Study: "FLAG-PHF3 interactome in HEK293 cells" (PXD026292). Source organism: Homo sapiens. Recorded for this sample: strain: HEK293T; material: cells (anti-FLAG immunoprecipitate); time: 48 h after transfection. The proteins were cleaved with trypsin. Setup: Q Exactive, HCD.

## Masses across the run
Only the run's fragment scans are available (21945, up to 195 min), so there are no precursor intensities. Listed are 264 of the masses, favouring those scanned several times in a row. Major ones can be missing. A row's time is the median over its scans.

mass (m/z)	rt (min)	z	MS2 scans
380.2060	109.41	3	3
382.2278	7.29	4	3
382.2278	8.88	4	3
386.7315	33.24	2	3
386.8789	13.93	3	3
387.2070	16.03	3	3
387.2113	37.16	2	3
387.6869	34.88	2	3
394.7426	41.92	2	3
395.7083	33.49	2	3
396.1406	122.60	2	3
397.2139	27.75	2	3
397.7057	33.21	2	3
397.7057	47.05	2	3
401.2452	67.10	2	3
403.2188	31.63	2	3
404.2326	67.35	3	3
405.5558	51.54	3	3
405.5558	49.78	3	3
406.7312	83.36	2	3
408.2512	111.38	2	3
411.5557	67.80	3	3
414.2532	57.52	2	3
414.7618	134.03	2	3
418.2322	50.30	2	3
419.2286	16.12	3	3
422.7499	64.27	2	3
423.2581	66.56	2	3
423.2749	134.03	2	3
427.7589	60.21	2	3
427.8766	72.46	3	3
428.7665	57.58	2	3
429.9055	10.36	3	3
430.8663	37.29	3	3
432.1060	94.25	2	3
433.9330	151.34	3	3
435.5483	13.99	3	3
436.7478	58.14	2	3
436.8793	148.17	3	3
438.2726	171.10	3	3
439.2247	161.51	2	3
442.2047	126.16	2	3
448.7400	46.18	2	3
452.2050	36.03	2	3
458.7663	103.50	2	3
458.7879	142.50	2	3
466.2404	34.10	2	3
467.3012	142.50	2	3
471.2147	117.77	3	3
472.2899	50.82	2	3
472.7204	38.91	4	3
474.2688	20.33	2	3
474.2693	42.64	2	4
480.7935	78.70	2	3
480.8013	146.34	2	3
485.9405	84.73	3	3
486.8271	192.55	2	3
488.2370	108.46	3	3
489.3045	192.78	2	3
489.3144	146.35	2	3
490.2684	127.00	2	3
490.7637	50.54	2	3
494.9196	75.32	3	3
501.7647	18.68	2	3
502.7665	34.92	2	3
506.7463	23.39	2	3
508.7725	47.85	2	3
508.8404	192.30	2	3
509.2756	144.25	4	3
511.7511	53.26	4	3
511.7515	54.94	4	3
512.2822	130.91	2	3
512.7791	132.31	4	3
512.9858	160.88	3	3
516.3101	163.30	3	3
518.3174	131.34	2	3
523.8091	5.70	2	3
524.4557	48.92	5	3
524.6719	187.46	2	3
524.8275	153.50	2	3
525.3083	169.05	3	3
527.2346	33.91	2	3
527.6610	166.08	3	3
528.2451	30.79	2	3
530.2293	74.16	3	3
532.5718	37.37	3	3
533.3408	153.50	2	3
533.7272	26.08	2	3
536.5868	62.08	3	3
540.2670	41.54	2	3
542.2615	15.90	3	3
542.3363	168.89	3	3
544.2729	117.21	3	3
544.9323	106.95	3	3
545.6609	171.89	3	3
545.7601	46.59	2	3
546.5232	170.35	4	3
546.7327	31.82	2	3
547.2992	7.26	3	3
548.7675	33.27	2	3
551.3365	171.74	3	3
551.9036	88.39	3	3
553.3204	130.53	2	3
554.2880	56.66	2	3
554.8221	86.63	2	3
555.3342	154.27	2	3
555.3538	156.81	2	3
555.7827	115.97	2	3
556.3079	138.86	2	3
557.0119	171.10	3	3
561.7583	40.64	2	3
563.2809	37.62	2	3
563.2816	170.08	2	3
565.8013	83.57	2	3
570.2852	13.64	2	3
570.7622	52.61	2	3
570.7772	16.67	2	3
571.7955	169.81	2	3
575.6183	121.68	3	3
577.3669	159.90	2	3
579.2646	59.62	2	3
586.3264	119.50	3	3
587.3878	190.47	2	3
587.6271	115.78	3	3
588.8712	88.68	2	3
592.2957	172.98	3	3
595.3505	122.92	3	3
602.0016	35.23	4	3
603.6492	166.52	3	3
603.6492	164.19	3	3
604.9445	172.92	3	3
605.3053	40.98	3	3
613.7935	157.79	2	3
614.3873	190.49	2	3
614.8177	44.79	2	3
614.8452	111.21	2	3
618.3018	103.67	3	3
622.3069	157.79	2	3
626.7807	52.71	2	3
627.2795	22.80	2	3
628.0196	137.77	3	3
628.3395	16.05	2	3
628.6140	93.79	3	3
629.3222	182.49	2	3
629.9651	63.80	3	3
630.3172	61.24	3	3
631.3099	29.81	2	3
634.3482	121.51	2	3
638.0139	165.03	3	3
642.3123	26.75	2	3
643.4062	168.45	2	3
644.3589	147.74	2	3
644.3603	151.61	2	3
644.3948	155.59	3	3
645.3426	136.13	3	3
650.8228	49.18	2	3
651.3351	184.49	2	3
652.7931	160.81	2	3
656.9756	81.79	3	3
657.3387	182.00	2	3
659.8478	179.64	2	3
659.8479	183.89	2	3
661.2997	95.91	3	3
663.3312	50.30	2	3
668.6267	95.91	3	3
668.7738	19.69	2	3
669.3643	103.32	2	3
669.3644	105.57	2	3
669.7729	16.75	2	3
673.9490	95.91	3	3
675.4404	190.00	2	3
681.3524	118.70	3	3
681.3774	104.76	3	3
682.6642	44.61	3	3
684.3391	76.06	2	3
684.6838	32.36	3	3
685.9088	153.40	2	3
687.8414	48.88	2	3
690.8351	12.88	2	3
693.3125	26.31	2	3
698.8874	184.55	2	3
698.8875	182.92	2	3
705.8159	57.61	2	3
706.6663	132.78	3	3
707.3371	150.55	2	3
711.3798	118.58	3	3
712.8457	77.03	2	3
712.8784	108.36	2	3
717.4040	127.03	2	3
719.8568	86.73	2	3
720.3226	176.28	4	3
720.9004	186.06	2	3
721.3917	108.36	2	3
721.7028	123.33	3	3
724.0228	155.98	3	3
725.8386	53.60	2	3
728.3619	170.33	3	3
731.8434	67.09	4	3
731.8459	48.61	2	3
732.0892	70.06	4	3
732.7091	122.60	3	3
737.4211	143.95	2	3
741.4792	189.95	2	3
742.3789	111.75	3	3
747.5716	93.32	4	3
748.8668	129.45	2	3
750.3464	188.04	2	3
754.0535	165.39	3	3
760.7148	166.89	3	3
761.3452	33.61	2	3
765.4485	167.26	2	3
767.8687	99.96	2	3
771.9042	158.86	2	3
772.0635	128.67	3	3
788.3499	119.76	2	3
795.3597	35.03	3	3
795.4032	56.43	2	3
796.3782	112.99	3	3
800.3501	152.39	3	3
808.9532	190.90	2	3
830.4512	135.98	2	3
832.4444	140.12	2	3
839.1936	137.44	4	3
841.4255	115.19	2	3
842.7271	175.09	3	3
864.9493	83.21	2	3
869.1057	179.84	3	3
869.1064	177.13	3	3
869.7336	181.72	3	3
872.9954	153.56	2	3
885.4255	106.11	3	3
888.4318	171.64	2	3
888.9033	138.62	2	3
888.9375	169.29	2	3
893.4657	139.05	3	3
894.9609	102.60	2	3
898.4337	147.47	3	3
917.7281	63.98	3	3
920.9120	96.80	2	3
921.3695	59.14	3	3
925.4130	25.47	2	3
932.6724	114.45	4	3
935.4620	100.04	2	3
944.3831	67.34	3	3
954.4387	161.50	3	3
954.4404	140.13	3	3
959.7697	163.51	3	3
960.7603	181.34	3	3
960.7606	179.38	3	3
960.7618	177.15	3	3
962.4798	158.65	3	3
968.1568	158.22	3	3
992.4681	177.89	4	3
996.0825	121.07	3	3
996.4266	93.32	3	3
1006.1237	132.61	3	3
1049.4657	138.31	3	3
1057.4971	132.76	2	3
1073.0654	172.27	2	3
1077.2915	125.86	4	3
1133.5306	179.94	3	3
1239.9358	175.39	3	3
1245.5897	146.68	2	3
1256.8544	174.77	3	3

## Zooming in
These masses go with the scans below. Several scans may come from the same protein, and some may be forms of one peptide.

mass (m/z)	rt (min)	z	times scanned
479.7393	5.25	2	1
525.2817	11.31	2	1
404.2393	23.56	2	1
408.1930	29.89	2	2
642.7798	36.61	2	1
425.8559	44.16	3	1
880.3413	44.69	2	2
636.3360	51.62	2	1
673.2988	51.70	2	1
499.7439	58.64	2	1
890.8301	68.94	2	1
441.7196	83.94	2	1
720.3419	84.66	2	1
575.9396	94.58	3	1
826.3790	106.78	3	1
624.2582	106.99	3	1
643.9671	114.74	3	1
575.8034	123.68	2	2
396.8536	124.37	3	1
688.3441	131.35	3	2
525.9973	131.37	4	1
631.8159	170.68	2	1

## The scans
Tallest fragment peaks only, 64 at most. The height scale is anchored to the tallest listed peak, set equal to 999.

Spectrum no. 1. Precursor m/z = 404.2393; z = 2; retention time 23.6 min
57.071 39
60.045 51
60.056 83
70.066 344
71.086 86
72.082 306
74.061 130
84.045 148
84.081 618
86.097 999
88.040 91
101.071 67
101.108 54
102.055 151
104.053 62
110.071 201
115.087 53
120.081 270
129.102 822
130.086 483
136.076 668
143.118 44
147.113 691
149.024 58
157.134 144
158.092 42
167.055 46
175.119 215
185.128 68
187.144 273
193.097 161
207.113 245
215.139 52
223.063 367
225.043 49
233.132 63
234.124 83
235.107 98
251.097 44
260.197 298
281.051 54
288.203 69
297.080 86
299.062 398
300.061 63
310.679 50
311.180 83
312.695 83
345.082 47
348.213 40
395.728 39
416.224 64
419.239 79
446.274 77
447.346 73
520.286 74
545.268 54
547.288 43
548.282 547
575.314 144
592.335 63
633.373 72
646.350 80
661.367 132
Interpreted peaks: no ion series assigned
Candidate: none found

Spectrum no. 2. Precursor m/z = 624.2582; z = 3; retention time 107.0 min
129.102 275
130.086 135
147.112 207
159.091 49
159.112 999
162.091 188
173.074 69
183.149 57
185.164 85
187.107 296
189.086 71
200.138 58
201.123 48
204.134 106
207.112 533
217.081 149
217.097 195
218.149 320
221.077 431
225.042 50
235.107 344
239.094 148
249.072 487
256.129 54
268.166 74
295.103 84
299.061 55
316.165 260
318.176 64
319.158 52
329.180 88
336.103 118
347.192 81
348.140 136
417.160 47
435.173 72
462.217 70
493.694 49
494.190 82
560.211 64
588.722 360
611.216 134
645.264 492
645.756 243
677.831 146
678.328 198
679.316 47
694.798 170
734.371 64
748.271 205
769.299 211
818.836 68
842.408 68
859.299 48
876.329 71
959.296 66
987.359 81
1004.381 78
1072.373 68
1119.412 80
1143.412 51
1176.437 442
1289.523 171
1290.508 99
Interpreted peaks: 147.11 -> y_1, 218.15 -> y_2, 347.19 -> y_3, 462.22 -> y_4, 611.22 -> y_5, 748.27 -> y_6, 876.33 -> y_7, 1004.38 -> y_8, 1119.41 -> y_9, 560.21 -> y_9(2+), 1176.44 -> y_10, 588.72 -> y_10(2+), 1289.52 -> y_11, 645.26 -> y_11(2+), 694.80 -> y_12(2+), 769.30 -> y_13(2+), 818.84 -> y_14(2+), 235.11 -> b_2, 129.10 -> y_1-18, 130.09 -> y_1-17, 200.14 -> y_2-18, 201.12 -> y_2-17, 329.18 -> y_3-18, 859.30 -> y_7-17, 987.36 -> y_8-17, 493.69 -> y_8-18(2+), 494.19 -> y_8-17(2+), 217.10 -> b_2-18, 316.17 -> b_3-18, 207.11 -> a_2, 159.11 -> internal SV-28, 187.11 -> internal SV, 221.08 -> internal VC(mmts)-28, 249.07 -> internal VC(mmts), 336.10 -> internal SVC(mmts), 348.14 -> internal VC(mmts)V, 435.17 -> internal SVC(mmts)V
Candidate: FSVC(mmts)VLGDQQHC(mmts)DEAK
Posterior probability: 0.99

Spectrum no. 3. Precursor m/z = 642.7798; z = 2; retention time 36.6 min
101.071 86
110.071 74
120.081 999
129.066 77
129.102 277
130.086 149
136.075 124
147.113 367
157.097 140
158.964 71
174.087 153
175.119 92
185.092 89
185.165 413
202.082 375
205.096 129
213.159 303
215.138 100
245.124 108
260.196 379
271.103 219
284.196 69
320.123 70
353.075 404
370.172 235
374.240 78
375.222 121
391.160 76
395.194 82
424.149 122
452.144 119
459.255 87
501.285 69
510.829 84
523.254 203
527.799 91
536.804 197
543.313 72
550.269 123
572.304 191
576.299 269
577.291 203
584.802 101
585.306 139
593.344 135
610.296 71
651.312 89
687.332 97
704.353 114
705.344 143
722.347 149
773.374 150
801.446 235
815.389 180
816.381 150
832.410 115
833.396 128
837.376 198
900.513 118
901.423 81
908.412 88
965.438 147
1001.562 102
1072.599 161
Interpreted peaks: 147.11 -> y_1, 395.19 -> y_3, 523.25 -> y_5, 651.31 -> y_6, 722.35 -> y_7, 837.38 -> y_8, 908.41 -> y_9, 965.44 -> y_10, 320.12 -> b_3, 129.10 -> y_1-18, 130.09 -> y_1-17, 459.26 -> y_5-64, 773.37 -> y_8-64, 391.16 -> internal DFGA, 101.07 -> imm. Q, 120.08 -> imm. F
Candidate: GDFGADAQGAM(ox)TK
Posterior probability: 0.99

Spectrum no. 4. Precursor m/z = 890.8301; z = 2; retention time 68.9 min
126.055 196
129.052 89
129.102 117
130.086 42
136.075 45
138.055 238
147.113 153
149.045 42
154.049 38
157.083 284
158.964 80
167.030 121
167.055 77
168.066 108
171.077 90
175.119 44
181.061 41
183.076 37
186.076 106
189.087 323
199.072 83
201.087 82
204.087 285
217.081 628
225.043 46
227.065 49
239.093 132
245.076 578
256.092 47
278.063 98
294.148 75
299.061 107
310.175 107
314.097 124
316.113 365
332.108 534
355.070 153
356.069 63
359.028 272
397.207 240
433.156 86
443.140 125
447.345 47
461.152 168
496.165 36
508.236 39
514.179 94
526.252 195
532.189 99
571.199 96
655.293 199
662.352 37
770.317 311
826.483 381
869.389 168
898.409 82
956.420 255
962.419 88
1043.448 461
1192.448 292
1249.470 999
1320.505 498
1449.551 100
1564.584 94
Interpreted peaks: 147.11 -> y_1, 310.18 -> y_2, 397.21 -> y_3, 526.25 -> y_4, 655.29 -> y_5, 770.32 -> y_6, 869.39 -> y_7, 956.42 -> y_8, 1043.45 -> y_9, 1192.45 -> y_10, 1249.47 -> y_11, 1320.51 -> y_12, 1449.55 -> y_13, 1564.58 -> y_14, 217.08 -> b_2, 332.11 -> b_3, 461.15 -> b_4, 532.19 -> b_5, 129.10 -> y_1-18, 130.09 -> y_1-17, 508.24 -> y_4-18, 199.07 -> b_2-18, 314.10 -> b_3-18, 443.14 -> b_4-18, 514.18 -> b_5-18, 571.20 -> b_6-18, 189.09 -> a_2, 433.16 -> a_4, 183.08 -> internal EA-18, 201.09 -> internal EA, 227.07 -> internal ED-18, 245.08 -> internal ED, 278.06 -> internal AGC(mmts), 316.11 -> internal DEA, 136.08 -> imm. Y
Candidate: SEDEAGC(mmts)SSVDEESYK
Posterior probability: 0.99

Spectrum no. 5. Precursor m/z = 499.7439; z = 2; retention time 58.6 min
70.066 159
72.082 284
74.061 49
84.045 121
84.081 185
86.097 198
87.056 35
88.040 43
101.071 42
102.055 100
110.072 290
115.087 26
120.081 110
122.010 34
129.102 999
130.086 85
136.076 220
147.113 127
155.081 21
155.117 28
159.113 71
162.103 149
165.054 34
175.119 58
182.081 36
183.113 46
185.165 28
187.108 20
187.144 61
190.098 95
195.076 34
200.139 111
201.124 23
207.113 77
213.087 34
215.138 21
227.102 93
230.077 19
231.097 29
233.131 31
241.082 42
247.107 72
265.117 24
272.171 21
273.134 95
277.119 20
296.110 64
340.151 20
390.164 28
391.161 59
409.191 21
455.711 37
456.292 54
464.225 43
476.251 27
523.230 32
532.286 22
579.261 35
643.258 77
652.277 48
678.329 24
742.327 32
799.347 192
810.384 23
Interpreted peaks: 147.11 -> y_1, 296.11 -> y_2, 409.19 -> y_3, 652.28 -> y_5, 799.35 -> y_6, 464.23 -> y_7(2+), 200.14 -> b_2, 476.25 -> b_4, 129.10 -> y_1-18, 130.09 -> y_1-17, 455.71 -> y_7-17(2+), 183.11 -> b_2-17, 391.16 -> internal FEN, 84.05 -> imm. E-18, 84.08 -> imm. K-17, 86.10 -> imm. L/I, 87.06 -> imm. N, 102.06 -> imm. E, 120.08 -> imm. F
Candidate: AKFENLC(mmts)K
Posterior probability: 0.99

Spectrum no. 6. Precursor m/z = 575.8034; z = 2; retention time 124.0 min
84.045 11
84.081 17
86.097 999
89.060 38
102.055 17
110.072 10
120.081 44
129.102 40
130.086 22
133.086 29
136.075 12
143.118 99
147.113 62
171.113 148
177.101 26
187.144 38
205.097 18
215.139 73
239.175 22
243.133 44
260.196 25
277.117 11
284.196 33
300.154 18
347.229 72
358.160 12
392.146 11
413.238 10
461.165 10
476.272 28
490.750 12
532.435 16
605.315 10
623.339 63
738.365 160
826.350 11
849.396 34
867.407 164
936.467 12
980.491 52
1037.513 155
Interpreted peaks: 147.11 -> y_1, 260.20 -> y_2, 347.23 -> y_3, 476.27 -> y_4, 623.34 -> y_5, 738.37 -> y_6, 867.41 -> y_7, 980.49 -> y_8, 490.75 -> y_8(2+), 1037.51 -> y_9, 171.11 -> b_2, 284.20 -> b_3, 413.24 -> b_4, 129.10 -> y_1-18, 130.09 -> y_1-17, 849.40 -> y_7-18, 143.12 -> a_2, 215.14 -> internal LE-28, 243.13 -> internal LE, 277.12 -> internal FE, 300.15 -> internal GLE, 358.16 -> internal LED, 392.15 -> internal EDF, 84.05 -> imm. E-18, 84.08 -> imm. K-17, 86.10 -> imm. L/I, 102.06 -> imm. E, 120.08 -> imm. F
Candidate: LGLEDFESLK
Posterior probability: 0.99

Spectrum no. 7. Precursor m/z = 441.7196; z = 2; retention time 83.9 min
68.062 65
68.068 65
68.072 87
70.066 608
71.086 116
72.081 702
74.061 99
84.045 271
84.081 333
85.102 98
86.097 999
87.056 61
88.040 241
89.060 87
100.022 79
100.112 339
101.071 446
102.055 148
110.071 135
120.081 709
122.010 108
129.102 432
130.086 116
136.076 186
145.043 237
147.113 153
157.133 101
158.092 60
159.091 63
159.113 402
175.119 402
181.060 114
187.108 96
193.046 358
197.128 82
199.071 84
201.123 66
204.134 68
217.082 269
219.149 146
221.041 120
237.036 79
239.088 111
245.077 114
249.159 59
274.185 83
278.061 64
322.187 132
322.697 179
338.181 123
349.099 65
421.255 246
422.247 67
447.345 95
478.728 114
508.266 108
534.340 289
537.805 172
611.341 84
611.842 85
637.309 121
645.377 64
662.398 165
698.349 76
Interpreted peaks: 175.12 -> y_1, 274.19 -> y_2, 421.26 -> y_3, 534.34 -> y_4, 662.40 -> y_5, 221.04 -> b_2, 349.10 -> b_3, 158.09 -> y_1-17, 645.38 -> y_5-17, 193.05 -> a_2, 72.08 -> imm. V, 84.05 -> imm. Q-17, 86.10 -> imm. L/I, 101.07 -> imm. Q, 120.08 -> imm. F
Candidate: AC(mmts)QIFVR
Posterior probability: 0.99

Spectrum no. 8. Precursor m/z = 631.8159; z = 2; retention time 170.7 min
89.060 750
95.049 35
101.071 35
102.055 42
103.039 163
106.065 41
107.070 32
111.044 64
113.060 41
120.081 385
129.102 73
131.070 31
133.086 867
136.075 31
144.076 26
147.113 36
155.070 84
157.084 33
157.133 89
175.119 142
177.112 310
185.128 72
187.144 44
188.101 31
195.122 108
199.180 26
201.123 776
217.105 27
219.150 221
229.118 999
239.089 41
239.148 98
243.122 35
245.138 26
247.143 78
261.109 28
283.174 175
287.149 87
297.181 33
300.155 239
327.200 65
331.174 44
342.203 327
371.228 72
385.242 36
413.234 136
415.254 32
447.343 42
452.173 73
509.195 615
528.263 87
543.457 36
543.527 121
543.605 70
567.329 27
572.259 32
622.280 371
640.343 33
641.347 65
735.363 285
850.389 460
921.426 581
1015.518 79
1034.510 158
Interpreted peaks: 175.12 -> y_1, 452.17 -> y_3, 509.20 -> y_4, 622.28 -> y_5, 735.36 -> y_6, 850.39 -> y_7, 921.43 -> y_8, 1034.51 -> y_9, 229.12 -> b_2, 342.20 -> b_3, 413.23 -> b_4, 528.26 -> b_5, 641.35 -> b_6, 201.12 -> a_2, 385.24 -> a_4, 157.13 -> internal LA-28, 185.13 -> internal LA, 300.16 -> internal LAD, 101.07 -> imm. Q
Candidate: DLLADLIGC(mmts)QR
Posterior probability: 0.99

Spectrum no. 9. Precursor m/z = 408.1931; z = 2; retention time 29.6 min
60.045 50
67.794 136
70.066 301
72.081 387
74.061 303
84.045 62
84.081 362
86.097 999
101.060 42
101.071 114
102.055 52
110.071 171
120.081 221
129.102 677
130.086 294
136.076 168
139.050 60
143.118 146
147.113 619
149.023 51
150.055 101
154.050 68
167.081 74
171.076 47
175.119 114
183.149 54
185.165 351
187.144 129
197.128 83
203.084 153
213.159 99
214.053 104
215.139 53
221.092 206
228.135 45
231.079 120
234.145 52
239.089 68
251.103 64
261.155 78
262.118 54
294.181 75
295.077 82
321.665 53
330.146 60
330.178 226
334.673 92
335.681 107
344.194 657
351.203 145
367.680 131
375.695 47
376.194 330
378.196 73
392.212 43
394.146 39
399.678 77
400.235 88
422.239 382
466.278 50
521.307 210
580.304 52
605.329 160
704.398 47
Interpreted peaks: 147.11 -> y_1, 294.18 -> y_2, 351.20 -> y_3, 422.24 -> y_4, 521.31 -> y_5, 261.16 -> y_5(2+), 334.67 -> y_6(2+), 295.08 -> b_2, 394.15 -> b_3, 129.10 -> y_1-18, 130.09 -> y_1-17, 231.08 -> b_2-64, 330.15 -> b_3-64, 376.19 -> precursor-64(2+), 399.68 -> precursor-17(2+), 228.14 -> internal VAG, 72.08 -> imm. V, 84.08 -> imm. K-17, 120.08 -> imm. F
Candidate: M(ox)M(ox)VAGFK
Posterior probability: 0.99

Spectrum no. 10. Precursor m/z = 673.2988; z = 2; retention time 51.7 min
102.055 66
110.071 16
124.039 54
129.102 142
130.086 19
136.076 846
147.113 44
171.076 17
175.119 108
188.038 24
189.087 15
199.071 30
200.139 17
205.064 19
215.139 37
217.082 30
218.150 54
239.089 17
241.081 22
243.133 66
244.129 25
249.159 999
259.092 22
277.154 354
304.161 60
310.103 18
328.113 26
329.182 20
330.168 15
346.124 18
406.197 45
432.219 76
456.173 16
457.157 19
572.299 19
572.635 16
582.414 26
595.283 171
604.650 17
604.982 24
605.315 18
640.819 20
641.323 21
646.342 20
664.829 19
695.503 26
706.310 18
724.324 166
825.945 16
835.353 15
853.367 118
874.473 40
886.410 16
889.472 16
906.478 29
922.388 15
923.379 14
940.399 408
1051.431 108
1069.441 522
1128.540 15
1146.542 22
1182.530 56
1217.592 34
Interpreted peaks: 175.12 -> y_1, 304.16 -> y_2, 432.22 -> y_3, 595.28 -> y_4, 724.32 -> y_5, 853.37 -> y_6, 940.40 -> y_7, 1069.44 -> y_8, 1182.53 -> y_9, 277.15 -> b_2, 406.20 -> b_3, 706.31 -> y_5-18, 835.35 -> y_6-18, 922.39 -> y_7-18, 923.38 -> y_7-17, 1051.43 -> y_8-18, 249.16 -> a_2, 189.09 -> internal ES-28, 199.07 -> internal ES-18, 215.14 -> internal LE-28, 217.08 -> internal ES, 241.08 -> internal EE-18, 243.13 -> internal LE, 259.09 -> internal EE, 328.11 -> internal ESE-18, 330.17 -> internal LES, 346.12 -> internal ESE, 102.06 -> imm. E, 136.08 -> imm. Y
Candidate: YLESEEYQER
Posterior probability: 0.99

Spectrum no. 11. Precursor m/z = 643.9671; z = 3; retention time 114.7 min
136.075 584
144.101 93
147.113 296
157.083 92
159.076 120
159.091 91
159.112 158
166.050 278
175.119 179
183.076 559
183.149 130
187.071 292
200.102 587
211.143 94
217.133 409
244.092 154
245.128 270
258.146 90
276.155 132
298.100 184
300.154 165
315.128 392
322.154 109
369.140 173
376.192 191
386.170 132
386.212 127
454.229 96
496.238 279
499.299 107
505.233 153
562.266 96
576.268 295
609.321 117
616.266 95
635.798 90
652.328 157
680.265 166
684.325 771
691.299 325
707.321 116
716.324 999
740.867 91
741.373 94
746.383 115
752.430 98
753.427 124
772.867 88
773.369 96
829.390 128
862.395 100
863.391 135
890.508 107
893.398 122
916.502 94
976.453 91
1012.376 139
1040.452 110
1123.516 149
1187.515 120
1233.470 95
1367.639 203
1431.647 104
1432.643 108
Interpreted peaks: 147.11 -> y_1, 276.16 -> y_2, 496.24 -> y_4, 609.32 -> y_5, 746.38 -> y_6, 1040.45 -> y_8, 1187.52 -> y_9, 1431.65 -> y_11, 716.32 -> y_11(2+), 772.87 -> y_12(2+), 200.10 -> b_2, 315.13 -> b_3, 386.17 -> b_4, 258.15 -> y_2-18, 976.45 -> y_8-64, 1123.52 -> y_9-64, 1367.64 -> y_11-64, 684.33 -> y_11-64(2+), 707.32 -> y_11-18(2+), 740.87 -> y_12-64(2+), 183.08 -> b_2-17, 298.10 -> b_3-17, 369.14 -> b_4-17, 159.08 -> internal DA-28, 183.15 -> internal LP-28, 187.07 -> internal DA, 211.14 -> internal LP, 217.13 -> internal PF-28, 244.09 -> internal QD, 245.13 -> internal PF, 300.15 -> internal DAL, 136.08 -> imm. Y, 741.37 -> y_12-64(2+)+i, 773.37 -> y_12(2+)+i, 1432.64 -> y_11+i
Candidate: AQDALPFFM(ox)M(ox)HLGYEK
Posterior probability: 0.99

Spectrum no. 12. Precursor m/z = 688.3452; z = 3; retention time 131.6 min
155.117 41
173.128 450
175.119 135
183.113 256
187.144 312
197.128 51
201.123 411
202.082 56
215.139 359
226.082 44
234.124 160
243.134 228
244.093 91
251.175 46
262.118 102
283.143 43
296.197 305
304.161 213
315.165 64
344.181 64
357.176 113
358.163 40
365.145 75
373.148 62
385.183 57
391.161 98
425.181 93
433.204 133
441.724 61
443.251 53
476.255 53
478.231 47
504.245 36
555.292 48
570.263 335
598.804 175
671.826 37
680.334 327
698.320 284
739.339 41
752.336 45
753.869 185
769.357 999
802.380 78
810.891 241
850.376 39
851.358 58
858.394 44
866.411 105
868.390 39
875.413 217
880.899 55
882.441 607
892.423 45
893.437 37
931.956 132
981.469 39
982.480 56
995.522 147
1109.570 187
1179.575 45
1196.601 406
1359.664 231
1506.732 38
Interpreted peaks: 175.12 -> y_1, 304.16 -> y_2, 433.20 -> y_3, 570.26 -> y_4, 698.32 -> y_5, 769.36 -> y_6, 385.18 -> y_6(2+), 882.44 -> y_7, 441.72 -> y_7(2+), 995.52 -> y_8, 1109.57 -> y_9, 555.29 -> y_9(2+), 1196.60 -> y_10, 598.80 -> y_10(2+), 1359.66 -> y_11, 680.33 -> y_11(2+), 1506.73 -> y_12, 753.87 -> y_12(2+), 810.89 -> y_13(2+), 875.41 -> y_14(2+), 931.96 -> y_15(2+), 982.48 -> y_16(2+), 201.12 -> b_2, 443.25 -> b_4, 752.34 -> y_6-17, 1179.58 -> y_10-17, 671.83 -> y_11-17(2+), 802.38 -> y_13-17(2+), 866.41 -> y_14-18(2+), 183.11 -> b_2-18, 296.20 -> b_3-18, 173.13 -> a_2, 187.14 -> internal TL-28, 197.13 -> internal TL-18, 202.08 -> internal SN, 215.14 -> internal TL, 226.08 -> internal EN-18, 234.12 -> internal NF-28, 243.13 -> internal LE, 244.09 -> internal EN, 262.12 -> internal NF, 315.17 -> internal SNL, 344.18 -> internal TLE, 357.18 -> internal LEN, 365.15 -> internal YSN, 373.15 -> internal ENF-18, 391.16 -> internal ENF, 425.18 -> internal NFY, 478.23 -> internal YSNL, 504.25 -> internal LENF
Candidate: VTLENFYSNLIAQHEER
Posterior probability: 0.99

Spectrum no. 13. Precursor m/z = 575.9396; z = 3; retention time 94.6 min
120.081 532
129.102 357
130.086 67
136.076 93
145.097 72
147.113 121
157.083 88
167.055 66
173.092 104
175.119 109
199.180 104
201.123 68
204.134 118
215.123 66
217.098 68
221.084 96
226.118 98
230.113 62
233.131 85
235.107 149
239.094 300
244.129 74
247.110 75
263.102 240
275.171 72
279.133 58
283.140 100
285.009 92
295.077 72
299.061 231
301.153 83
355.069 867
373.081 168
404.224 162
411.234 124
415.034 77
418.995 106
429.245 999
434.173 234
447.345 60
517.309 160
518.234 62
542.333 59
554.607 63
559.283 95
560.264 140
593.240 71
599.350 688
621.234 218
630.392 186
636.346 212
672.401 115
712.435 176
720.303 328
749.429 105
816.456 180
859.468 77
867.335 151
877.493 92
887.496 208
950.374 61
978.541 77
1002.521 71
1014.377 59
Interpreted peaks: 147.11 -> y_1, 204.13 -> y_2, 275.17 -> y_3, 429.25 -> y_5, 215.12 -> y_5(2+), 542.33 -> y_6, 599.35 -> y_7, 712.44 -> y_8, 859.47 -> y_9, 244.13 -> b_2, 621.23 -> b_5, 720.30 -> b_6, 867.34 -> b_7, 434.17 -> b_7(2+), 1014.38 -> b_8, 129.10 -> y_1-18, 130.09 -> y_1-17, 226.12 -> b_2-18, 950.37 -> b_8-64, 593.24 -> a_5, 554.61 -> precursor-64(3+), 283.14 -> internal PGAG
Candidate: KDC(mmts)EVVM(ox)M(ox)IGLPGAGK
Posterior probability: 0.99
Probably mixed in: FDAGELITQR (2+), giving 175.12 -> y_1, 263.10 -> b_2, 404.22 -> y_3, 517.31 -> y_4, 630.39 -> y_5, 816.46 -> y_7, 887.50 -> y_8, 1002.52 -> y_9

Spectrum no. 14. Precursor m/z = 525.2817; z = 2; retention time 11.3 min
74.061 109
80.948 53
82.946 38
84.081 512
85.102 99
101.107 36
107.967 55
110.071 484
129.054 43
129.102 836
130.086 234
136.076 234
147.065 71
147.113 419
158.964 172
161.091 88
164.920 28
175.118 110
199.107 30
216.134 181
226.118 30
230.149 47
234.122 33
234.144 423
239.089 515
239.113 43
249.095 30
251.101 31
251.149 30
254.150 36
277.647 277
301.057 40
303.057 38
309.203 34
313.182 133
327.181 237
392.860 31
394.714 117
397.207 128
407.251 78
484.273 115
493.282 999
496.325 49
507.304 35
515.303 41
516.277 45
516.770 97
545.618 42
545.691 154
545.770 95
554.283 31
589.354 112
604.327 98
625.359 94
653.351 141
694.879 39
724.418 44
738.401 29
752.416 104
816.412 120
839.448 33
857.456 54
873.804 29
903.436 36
Interpreted peaks: 147.11 -> y_1, 234.14 -> y_2, 397.21 -> y_3, 407.25 -> b_3, 554.28 -> b_4, 277.65 -> b_4(2+), 653.35 -> b_5, 327.18 -> b_5(2+), 816.41 -> b_6, 903.44 -> b_7, 129.10 -> y_1-18, 130.09 -> y_1-17, 216.13 -> y_2-18, 589.35 -> b_5-64, 752.42 -> b_6-64, 839.45 -> b_7-64, 625.36 -> a_5, 493.28 -> precursor-64(2+), 516.28 -> precursor-18(2+), 516.77 -> precursor-17(2+), 84.08 -> imm. K-17, 101.11 -> imm. K, 110.07 -> imm. H, 136.08 -> imm. Y
Candidate: RIHM(ox)VYSK
Posterior probability: 0.99

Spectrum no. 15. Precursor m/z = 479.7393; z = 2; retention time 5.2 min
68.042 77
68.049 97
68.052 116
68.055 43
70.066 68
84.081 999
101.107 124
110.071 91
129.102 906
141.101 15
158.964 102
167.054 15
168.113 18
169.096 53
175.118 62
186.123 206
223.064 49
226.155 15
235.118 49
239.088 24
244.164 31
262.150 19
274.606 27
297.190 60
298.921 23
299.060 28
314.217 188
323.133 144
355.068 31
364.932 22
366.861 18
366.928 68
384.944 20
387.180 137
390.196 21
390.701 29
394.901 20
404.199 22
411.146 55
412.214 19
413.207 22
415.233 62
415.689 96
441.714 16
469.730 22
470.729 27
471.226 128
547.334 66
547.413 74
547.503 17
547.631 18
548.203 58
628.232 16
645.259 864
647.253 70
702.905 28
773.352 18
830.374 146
Interpreted peaks: 175.12 -> y_1, 262.15 -> y_2, 411.15 -> y_3, 548.20 -> y_4, 274.61 -> y_4(2+), 645.26 -> y_5, 323.13 -> y_5(2+), 773.35 -> y_6, 387.18 -> y_6(2+), 830.37 -> y_7, 415.69 -> y_7(2+), 186.12 -> b_2, 314.22 -> b_3, 628.23 -> y_5-17, 168.11 -> b_2-18, 169.10 -> b_2-17, 297.19 -> b_3-17, 101.11 -> a_1, 470.73 -> precursor-18(2+), 471.23 -> precursor-17(2+), 226.16 -> internal KP, 235.12 -> internal PH, 70.07 -> imm. P, 84.08 -> imm. K-17, 110.07 -> imm. H
Candidate: KGKPHC(mmts)SR
Posterior probability: 0.99

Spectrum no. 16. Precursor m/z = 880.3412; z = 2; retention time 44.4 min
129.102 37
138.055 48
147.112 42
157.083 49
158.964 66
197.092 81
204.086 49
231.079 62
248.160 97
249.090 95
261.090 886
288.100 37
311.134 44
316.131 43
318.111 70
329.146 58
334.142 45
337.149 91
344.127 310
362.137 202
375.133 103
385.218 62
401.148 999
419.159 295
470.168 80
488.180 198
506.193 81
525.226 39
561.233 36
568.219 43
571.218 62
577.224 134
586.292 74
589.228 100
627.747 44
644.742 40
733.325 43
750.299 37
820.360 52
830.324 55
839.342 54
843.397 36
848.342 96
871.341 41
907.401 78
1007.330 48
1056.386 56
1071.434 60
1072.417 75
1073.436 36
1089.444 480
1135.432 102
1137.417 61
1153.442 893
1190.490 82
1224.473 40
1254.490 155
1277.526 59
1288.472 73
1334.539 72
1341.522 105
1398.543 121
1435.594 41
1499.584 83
Interpreted peaks: 147.11 -> y_1, 248.16 -> y_2, 385.22 -> y_3, 586.29 -> y_5, 733.33 -> y_6, 820.36 -> y_7, 1056.39 -> y_9, 1153.44 -> y_10, 577.22 -> y_10(2+), 1254.49 -> y_11, 627.75 -> y_11(2+), 1341.52 -> y_12, 1398.54 -> y_13, 1499.58 -> y_14, 750.30 -> y_14(2+), 261.09 -> b_2, 362.14 -> b_3, 419.16 -> b_4, 506.19 -> b_5, 129.10 -> y_1-18, 843.40 -> y_8-64, 1089.44 -> y_10-64, 1135.43 -> y_10-18, 568.22 -> y_10-18(2+), 1190.49 -> y_11-64, 1277.53 -> y_12-64, 1334.54 -> y_13-64, 1435.59 -> y_14-64, 197.09 -> b_2-64, 344.13 -> b_3-18, 401.15 -> b_4-18, 488.18 -> b_5-18, 589.23 -> b_6-18, 334.14 -> a_3, 848.34 -> precursor-64(2+), 871.34 -> precursor-18(2+), 231.08 -> internal M(ox)T-18, 249.09 -> internal M(ox)T
Candidate: (ac)-AM(ox)TGSTPC(mmts)SSM(ox)SNHTK
Posterior probability: 0.99

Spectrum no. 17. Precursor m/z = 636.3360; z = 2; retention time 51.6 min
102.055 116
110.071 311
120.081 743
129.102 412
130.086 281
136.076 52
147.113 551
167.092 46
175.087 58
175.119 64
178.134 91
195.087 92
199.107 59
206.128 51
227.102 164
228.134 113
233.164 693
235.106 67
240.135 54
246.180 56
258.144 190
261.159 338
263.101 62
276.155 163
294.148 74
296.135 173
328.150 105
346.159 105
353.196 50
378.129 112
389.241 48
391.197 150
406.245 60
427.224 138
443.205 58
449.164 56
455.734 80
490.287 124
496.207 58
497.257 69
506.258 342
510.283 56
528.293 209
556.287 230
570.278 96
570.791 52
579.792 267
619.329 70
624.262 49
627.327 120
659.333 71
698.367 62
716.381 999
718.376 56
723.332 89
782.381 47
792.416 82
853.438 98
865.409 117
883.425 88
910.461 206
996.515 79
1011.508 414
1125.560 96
Interpreted peaks: 147.11 -> y_1, 276.16 -> y_2, 389.24 -> y_3, 490.29 -> y_4, 619.33 -> y_5, 716.38 -> y_6, 853.44 -> y_7, 427.22 -> y_7(2+), 910.46 -> y_8, 455.73 -> y_8(2+), 1011.51 -> y_9, 506.26 -> y_9(2+), 579.79 -> y_10(2+), 261.16 -> b_2, 556.29 -> b_5, 782.38 -> b_7, 883.43 -> b_8, 996.52 -> b_9, 1125.56 -> b_10, 129.10 -> y_1-18, 130.09 -> y_1-17, 258.14 -> y_2-18, 698.37 -> y_6-18, 497.26 -> y_9-18(2+), 570.79 -> y_10-18(2+), 233.16 -> a_2, 528.29 -> a_5, 627.33 -> precursor-18(2+), 167.09 -> internal GH-28, 195.09 -> internal GH, 199.11 -> internal PE-28, 227.10 -> internal PE, 296.14 -> internal TGH, 328.15 -> internal PET, 443.21 -> internal FTGH, 570.28 -> internal PETLE, 102.06 -> imm. E, 110.07 -> imm. H, 120.08 -> imm. F
Candidate: LFTGHPETLEK
Posterior probability: 0.99
Probably mixed in: FDDAVVQSDM(ox)K (2+), giving 263.10 -> b_2, 294.15 -> y_2, 378.13 -> b_3, 449.16 -> b_4, 496.21 -> y_4, 624.26 -> y_5, 723.33 -> y_6

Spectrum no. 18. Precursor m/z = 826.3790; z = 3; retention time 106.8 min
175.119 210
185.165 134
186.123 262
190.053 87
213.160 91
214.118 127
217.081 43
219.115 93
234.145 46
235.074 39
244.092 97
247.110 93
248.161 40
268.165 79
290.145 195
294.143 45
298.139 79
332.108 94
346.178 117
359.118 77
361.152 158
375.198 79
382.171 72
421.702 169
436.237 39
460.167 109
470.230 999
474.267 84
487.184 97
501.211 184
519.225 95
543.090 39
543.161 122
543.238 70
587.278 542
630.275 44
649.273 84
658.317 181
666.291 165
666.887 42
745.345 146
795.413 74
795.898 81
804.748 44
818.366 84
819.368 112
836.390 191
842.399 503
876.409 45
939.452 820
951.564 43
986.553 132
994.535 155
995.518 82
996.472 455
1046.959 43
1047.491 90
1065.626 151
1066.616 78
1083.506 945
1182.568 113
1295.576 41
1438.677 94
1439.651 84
Interpreted peaks: 175.12 -> y_1, 290.15 -> y_2, 587.28 -> y_5, 294.14 -> y_5(2+), 658.32 -> y_6, 745.35 -> y_7, 842.40 -> y_8, 421.70 -> y_8(2+), 939.45 -> y_9, 470.23 -> y_9(2+), 996.47 -> y_10, 1083.51 -> y_11, 1182.57 -> y_12, 214.12 -> b_2, 361.15 -> b_3, 519.23 -> b_5, 666.29 -> b_6, 836.39 -> b_8, 501.21 -> b_5-18, 819.37 -> b_8-17, 186.12 -> a_2, 217.08 -> internal TD, 219.12 -> internal AF, 235.07 -> internal M(ox)S, 244.09 -> internal DQ, 247.11 -> internal VM(ox), 298.14 -> internal PAE, 332.11 -> internal TDD, 359.12 -> internal DDQ, 460.17 -> internal TDDQ
Candidate: NVM(ox)SAFGLTDDQVSGPPSAPAEDR
Posterior probability: 0.99

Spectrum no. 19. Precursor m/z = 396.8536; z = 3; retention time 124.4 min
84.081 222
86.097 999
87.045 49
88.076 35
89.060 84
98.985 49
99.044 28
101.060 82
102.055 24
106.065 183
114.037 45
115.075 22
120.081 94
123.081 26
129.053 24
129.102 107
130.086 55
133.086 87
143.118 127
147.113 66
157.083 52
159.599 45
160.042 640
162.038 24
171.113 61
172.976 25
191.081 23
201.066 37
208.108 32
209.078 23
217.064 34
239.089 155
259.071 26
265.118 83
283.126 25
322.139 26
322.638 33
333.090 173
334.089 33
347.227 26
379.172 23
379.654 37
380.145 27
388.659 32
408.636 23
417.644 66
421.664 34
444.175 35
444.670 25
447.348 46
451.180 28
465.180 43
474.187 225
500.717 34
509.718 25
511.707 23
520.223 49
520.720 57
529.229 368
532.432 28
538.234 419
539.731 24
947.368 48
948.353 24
Against scan 6, the neutral mass is about 37.95 Da heavier. Recurring here: scan 6's b_2, y_1 and y_3. Moved by the same mass, divided by the ion's charge: scan 6's y_8(2+) to 509.72.
Interpreted peaks: 147.11 -> y_1, 347.23 -> y_3, 388.66 -> y_6(2+), 509.72 -> y_8(2+), 538.23 -> y_9(2+), 171.11 -> b_2, 129.10 -> y_1-18, 130.09 -> y_1-17, 322.14 -> y_5-18(2+), 379.65 -> y_6-18(2+), 380.15 -> y_6-17(2+), 444.18 -> y_7-18(2+), 444.67 -> y_7-17(2+), 500.72 -> y_8-18(2+), 529.23 -> y_9-18(2+), 143.12 -> a_2, 84.08 -> imm. K-17, 86.10 -> imm. L/I, 102.06 -> imm. E, 120.08 -> imm. F
Candidate: LGLEDFESLK + a calcium ion in place of two protons (+37.947 Da) (site open)
Posterior probability: 0.90

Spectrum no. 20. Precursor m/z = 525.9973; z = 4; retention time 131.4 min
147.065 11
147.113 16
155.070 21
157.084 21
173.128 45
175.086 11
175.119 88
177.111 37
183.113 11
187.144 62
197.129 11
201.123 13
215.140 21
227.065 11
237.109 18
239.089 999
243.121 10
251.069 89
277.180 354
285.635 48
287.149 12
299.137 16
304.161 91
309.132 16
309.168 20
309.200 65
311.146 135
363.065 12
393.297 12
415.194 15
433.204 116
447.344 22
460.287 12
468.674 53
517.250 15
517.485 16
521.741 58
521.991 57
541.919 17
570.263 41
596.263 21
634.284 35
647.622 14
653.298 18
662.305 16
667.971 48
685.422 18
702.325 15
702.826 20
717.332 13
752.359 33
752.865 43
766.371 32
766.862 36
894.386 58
Interpreted peaks: 175.12 -> y_1, 304.16 -> y_2, 433.20 -> y_3, 570.26 -> y_4, 285.64 -> y_4(2+), 894.39 -> y_14(2+), 634.28 -> y_15(3+), 667.97 -> y_16(3+), 201.12 -> b_2, 415.19 -> y_3-18, 183.11 -> b_2-18, 173.13 -> a_2, 521.74 -> precursor-17(4+), 521.99 -> precursor-17(4+)+i
Candidate: VTLENFYSNLIAQHEER with a calcium ion in place of two protons (+37.947 Da) (unlocalised)
Posterior probability: 0.40
Competing matches: none of these [0.60]

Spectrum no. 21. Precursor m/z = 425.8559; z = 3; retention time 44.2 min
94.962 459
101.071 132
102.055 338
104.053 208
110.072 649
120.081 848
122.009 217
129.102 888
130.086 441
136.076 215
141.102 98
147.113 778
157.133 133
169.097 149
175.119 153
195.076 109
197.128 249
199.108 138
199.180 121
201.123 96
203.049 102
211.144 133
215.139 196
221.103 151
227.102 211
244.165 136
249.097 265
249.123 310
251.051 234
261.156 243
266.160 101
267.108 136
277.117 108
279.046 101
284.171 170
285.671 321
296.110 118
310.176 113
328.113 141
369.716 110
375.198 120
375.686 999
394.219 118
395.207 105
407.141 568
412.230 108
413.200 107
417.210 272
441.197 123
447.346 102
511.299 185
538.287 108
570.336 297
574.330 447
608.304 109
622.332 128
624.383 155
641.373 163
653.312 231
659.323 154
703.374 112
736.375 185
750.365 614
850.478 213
Interpreted peaks: 147.11 -> y_1, 284.17 -> y_2, 412.23 -> y_3, 511.30 -> y_4, 624.38 -> y_5, 850.48 -> y_7, 279.05 -> b_2, 129.10 -> y_1-18, 130.09 -> y_1-17, 266.16 -> y_2-18, 394.22 -> y_3-18, 395.21 -> y_3-17, 122.01 -> a_1, 251.05 -> a_2, 101.07 -> imm. Q, 102.06 -> imm. E, 104.05 -> imm. M, 110.07 -> imm. H
Candidate: C(mmts)EM(ox)PELVQHK
Posterior probability: 0.99

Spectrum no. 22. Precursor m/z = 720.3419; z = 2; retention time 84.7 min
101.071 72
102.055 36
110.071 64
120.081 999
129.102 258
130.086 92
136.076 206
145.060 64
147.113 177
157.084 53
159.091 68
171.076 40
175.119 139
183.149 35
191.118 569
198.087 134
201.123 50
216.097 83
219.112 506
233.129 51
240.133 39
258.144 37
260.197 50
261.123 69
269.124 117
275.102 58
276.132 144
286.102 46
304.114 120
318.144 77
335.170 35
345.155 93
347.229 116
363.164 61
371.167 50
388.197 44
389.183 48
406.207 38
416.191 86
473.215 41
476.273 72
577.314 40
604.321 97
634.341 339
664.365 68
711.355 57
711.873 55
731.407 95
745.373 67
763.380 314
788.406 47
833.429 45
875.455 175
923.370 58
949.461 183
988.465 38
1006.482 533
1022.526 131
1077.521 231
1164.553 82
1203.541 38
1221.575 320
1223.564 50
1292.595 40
Interpreted peaks: 147.11 -> y_1, 260.20 -> y_2, 347.23 -> y_3, 476.27 -> y_4, 577.31 -> y_5, 634.34 -> y_6, 763.38 -> y_7, 949.46 -> y_8, 1006.48 -> y_9, 1077.52 -> y_10, 1164.55 -> y_11, 1221.58 -> y_12, 219.11 -> b_2, 276.13 -> b_3, 363.16 -> b_4, 129.10 -> y_1-18, 130.09 -> y_1-17, 745.37 -> y_7-18, 988.47 -> y_9-18, 345.16 -> b_4-18, 416.19 -> b_5-18, 473.22 -> b_6-18, 191.12 -> a_2, 335.17 -> a_4, 145.06 -> internal GS, 198.09 -> internal AGS-18, 201.12 -> internal SL, 216.10 -> internal AGS, 102.06 -> imm. E, 120.08 -> imm. F, 159.09 -> imm. W
Candidate: FAGSAGWEGTESLK
Posterior probability: 0.99

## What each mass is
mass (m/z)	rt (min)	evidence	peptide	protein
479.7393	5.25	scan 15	KGKPHC(mmts)SR	RPL6
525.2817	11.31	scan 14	RIHM(ox)VYSK	SNRNP70
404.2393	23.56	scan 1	unknown	-
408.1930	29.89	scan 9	M(ox)M(ox)VAGFK	HNRNPU
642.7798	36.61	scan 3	GDFGADAQGAM(ox)TK	MB of Equus caballus, a contaminant
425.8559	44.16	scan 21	C(mmts)EM(ox)PELVQHK	CKAP5
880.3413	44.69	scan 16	(ac)-AM(ox)TGSTPC(mmts)SSM(ox)SNHTK	STK38
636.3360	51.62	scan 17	LFTGHPETLEK	MB of Equus caballus, a contaminant
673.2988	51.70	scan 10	YLESEEYQER	MRPS18B
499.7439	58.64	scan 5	AKFENLC(mmts)K	HSP90AB1 (or a close relative)
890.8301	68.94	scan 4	SEDEAGC(mmts)SSVDEESYK	RSRC2
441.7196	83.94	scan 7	AC(mmts)QIFVR	HNRNPM
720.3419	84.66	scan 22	FAGSAGWEGTESLK	IK
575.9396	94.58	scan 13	KDC(mmts)EVVM(ox)M(ox)IGLPGAGK	HNRNPU
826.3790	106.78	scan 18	NVM(ox)SAFGLTDDQVSGPPSAPAEDR	TFG
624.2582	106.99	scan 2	FSVC(mmts)VLGDQQHC(mmts)DEAK	RPL10A
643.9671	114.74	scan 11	AQDALPFFM(ox)M(ox)HLGYEK	CKAP5
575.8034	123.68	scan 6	LGLEDFESLK	STK38
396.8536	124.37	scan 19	LGLEDFESLK with a calcium ion in place of two protons (+37.947 Da); the site is not settled	STK38
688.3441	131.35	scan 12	VTLENFYSNLIAQHEER	STK38
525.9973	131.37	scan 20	VTLENFYSNLIAQHEER, carrying a calcium ion in place of two protons (+37.947 Da) at an undetermined site (only a guess)	STK38, if the peptide is right
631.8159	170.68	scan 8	DLLADLIGC(mmts)QR	PRP4K

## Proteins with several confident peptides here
- Scans 3 and 17: 2 peptides of Myoglobin (MB, P68082, Equus caballus), a common contaminant. These scans cover residues 33-43 and 122-134 of its 154 residues.
- Scans 6, 12, 16 and 19: 3 peptides of Serine/threonine-protein kinase 38 (STK38, Q15208). These scans cover residues 2-17, 25-41 and 84-93 of its 465 residues. Scan 20 may belong here too.
- Scans 9 and 13: 2 peptides of Heterogeneous nuclear ribonucleoprotein U (HNRNPU, Q00839). These scans cover residues 495-510 and 537-543 of its 825 residues.
- Scans 11 and 21: 2 peptides of Cytoskeleton-associated protein 5 (CKAP5, Q14008). These scans cover residues 1038-1053 and 1500-1509 of its 2032 residues.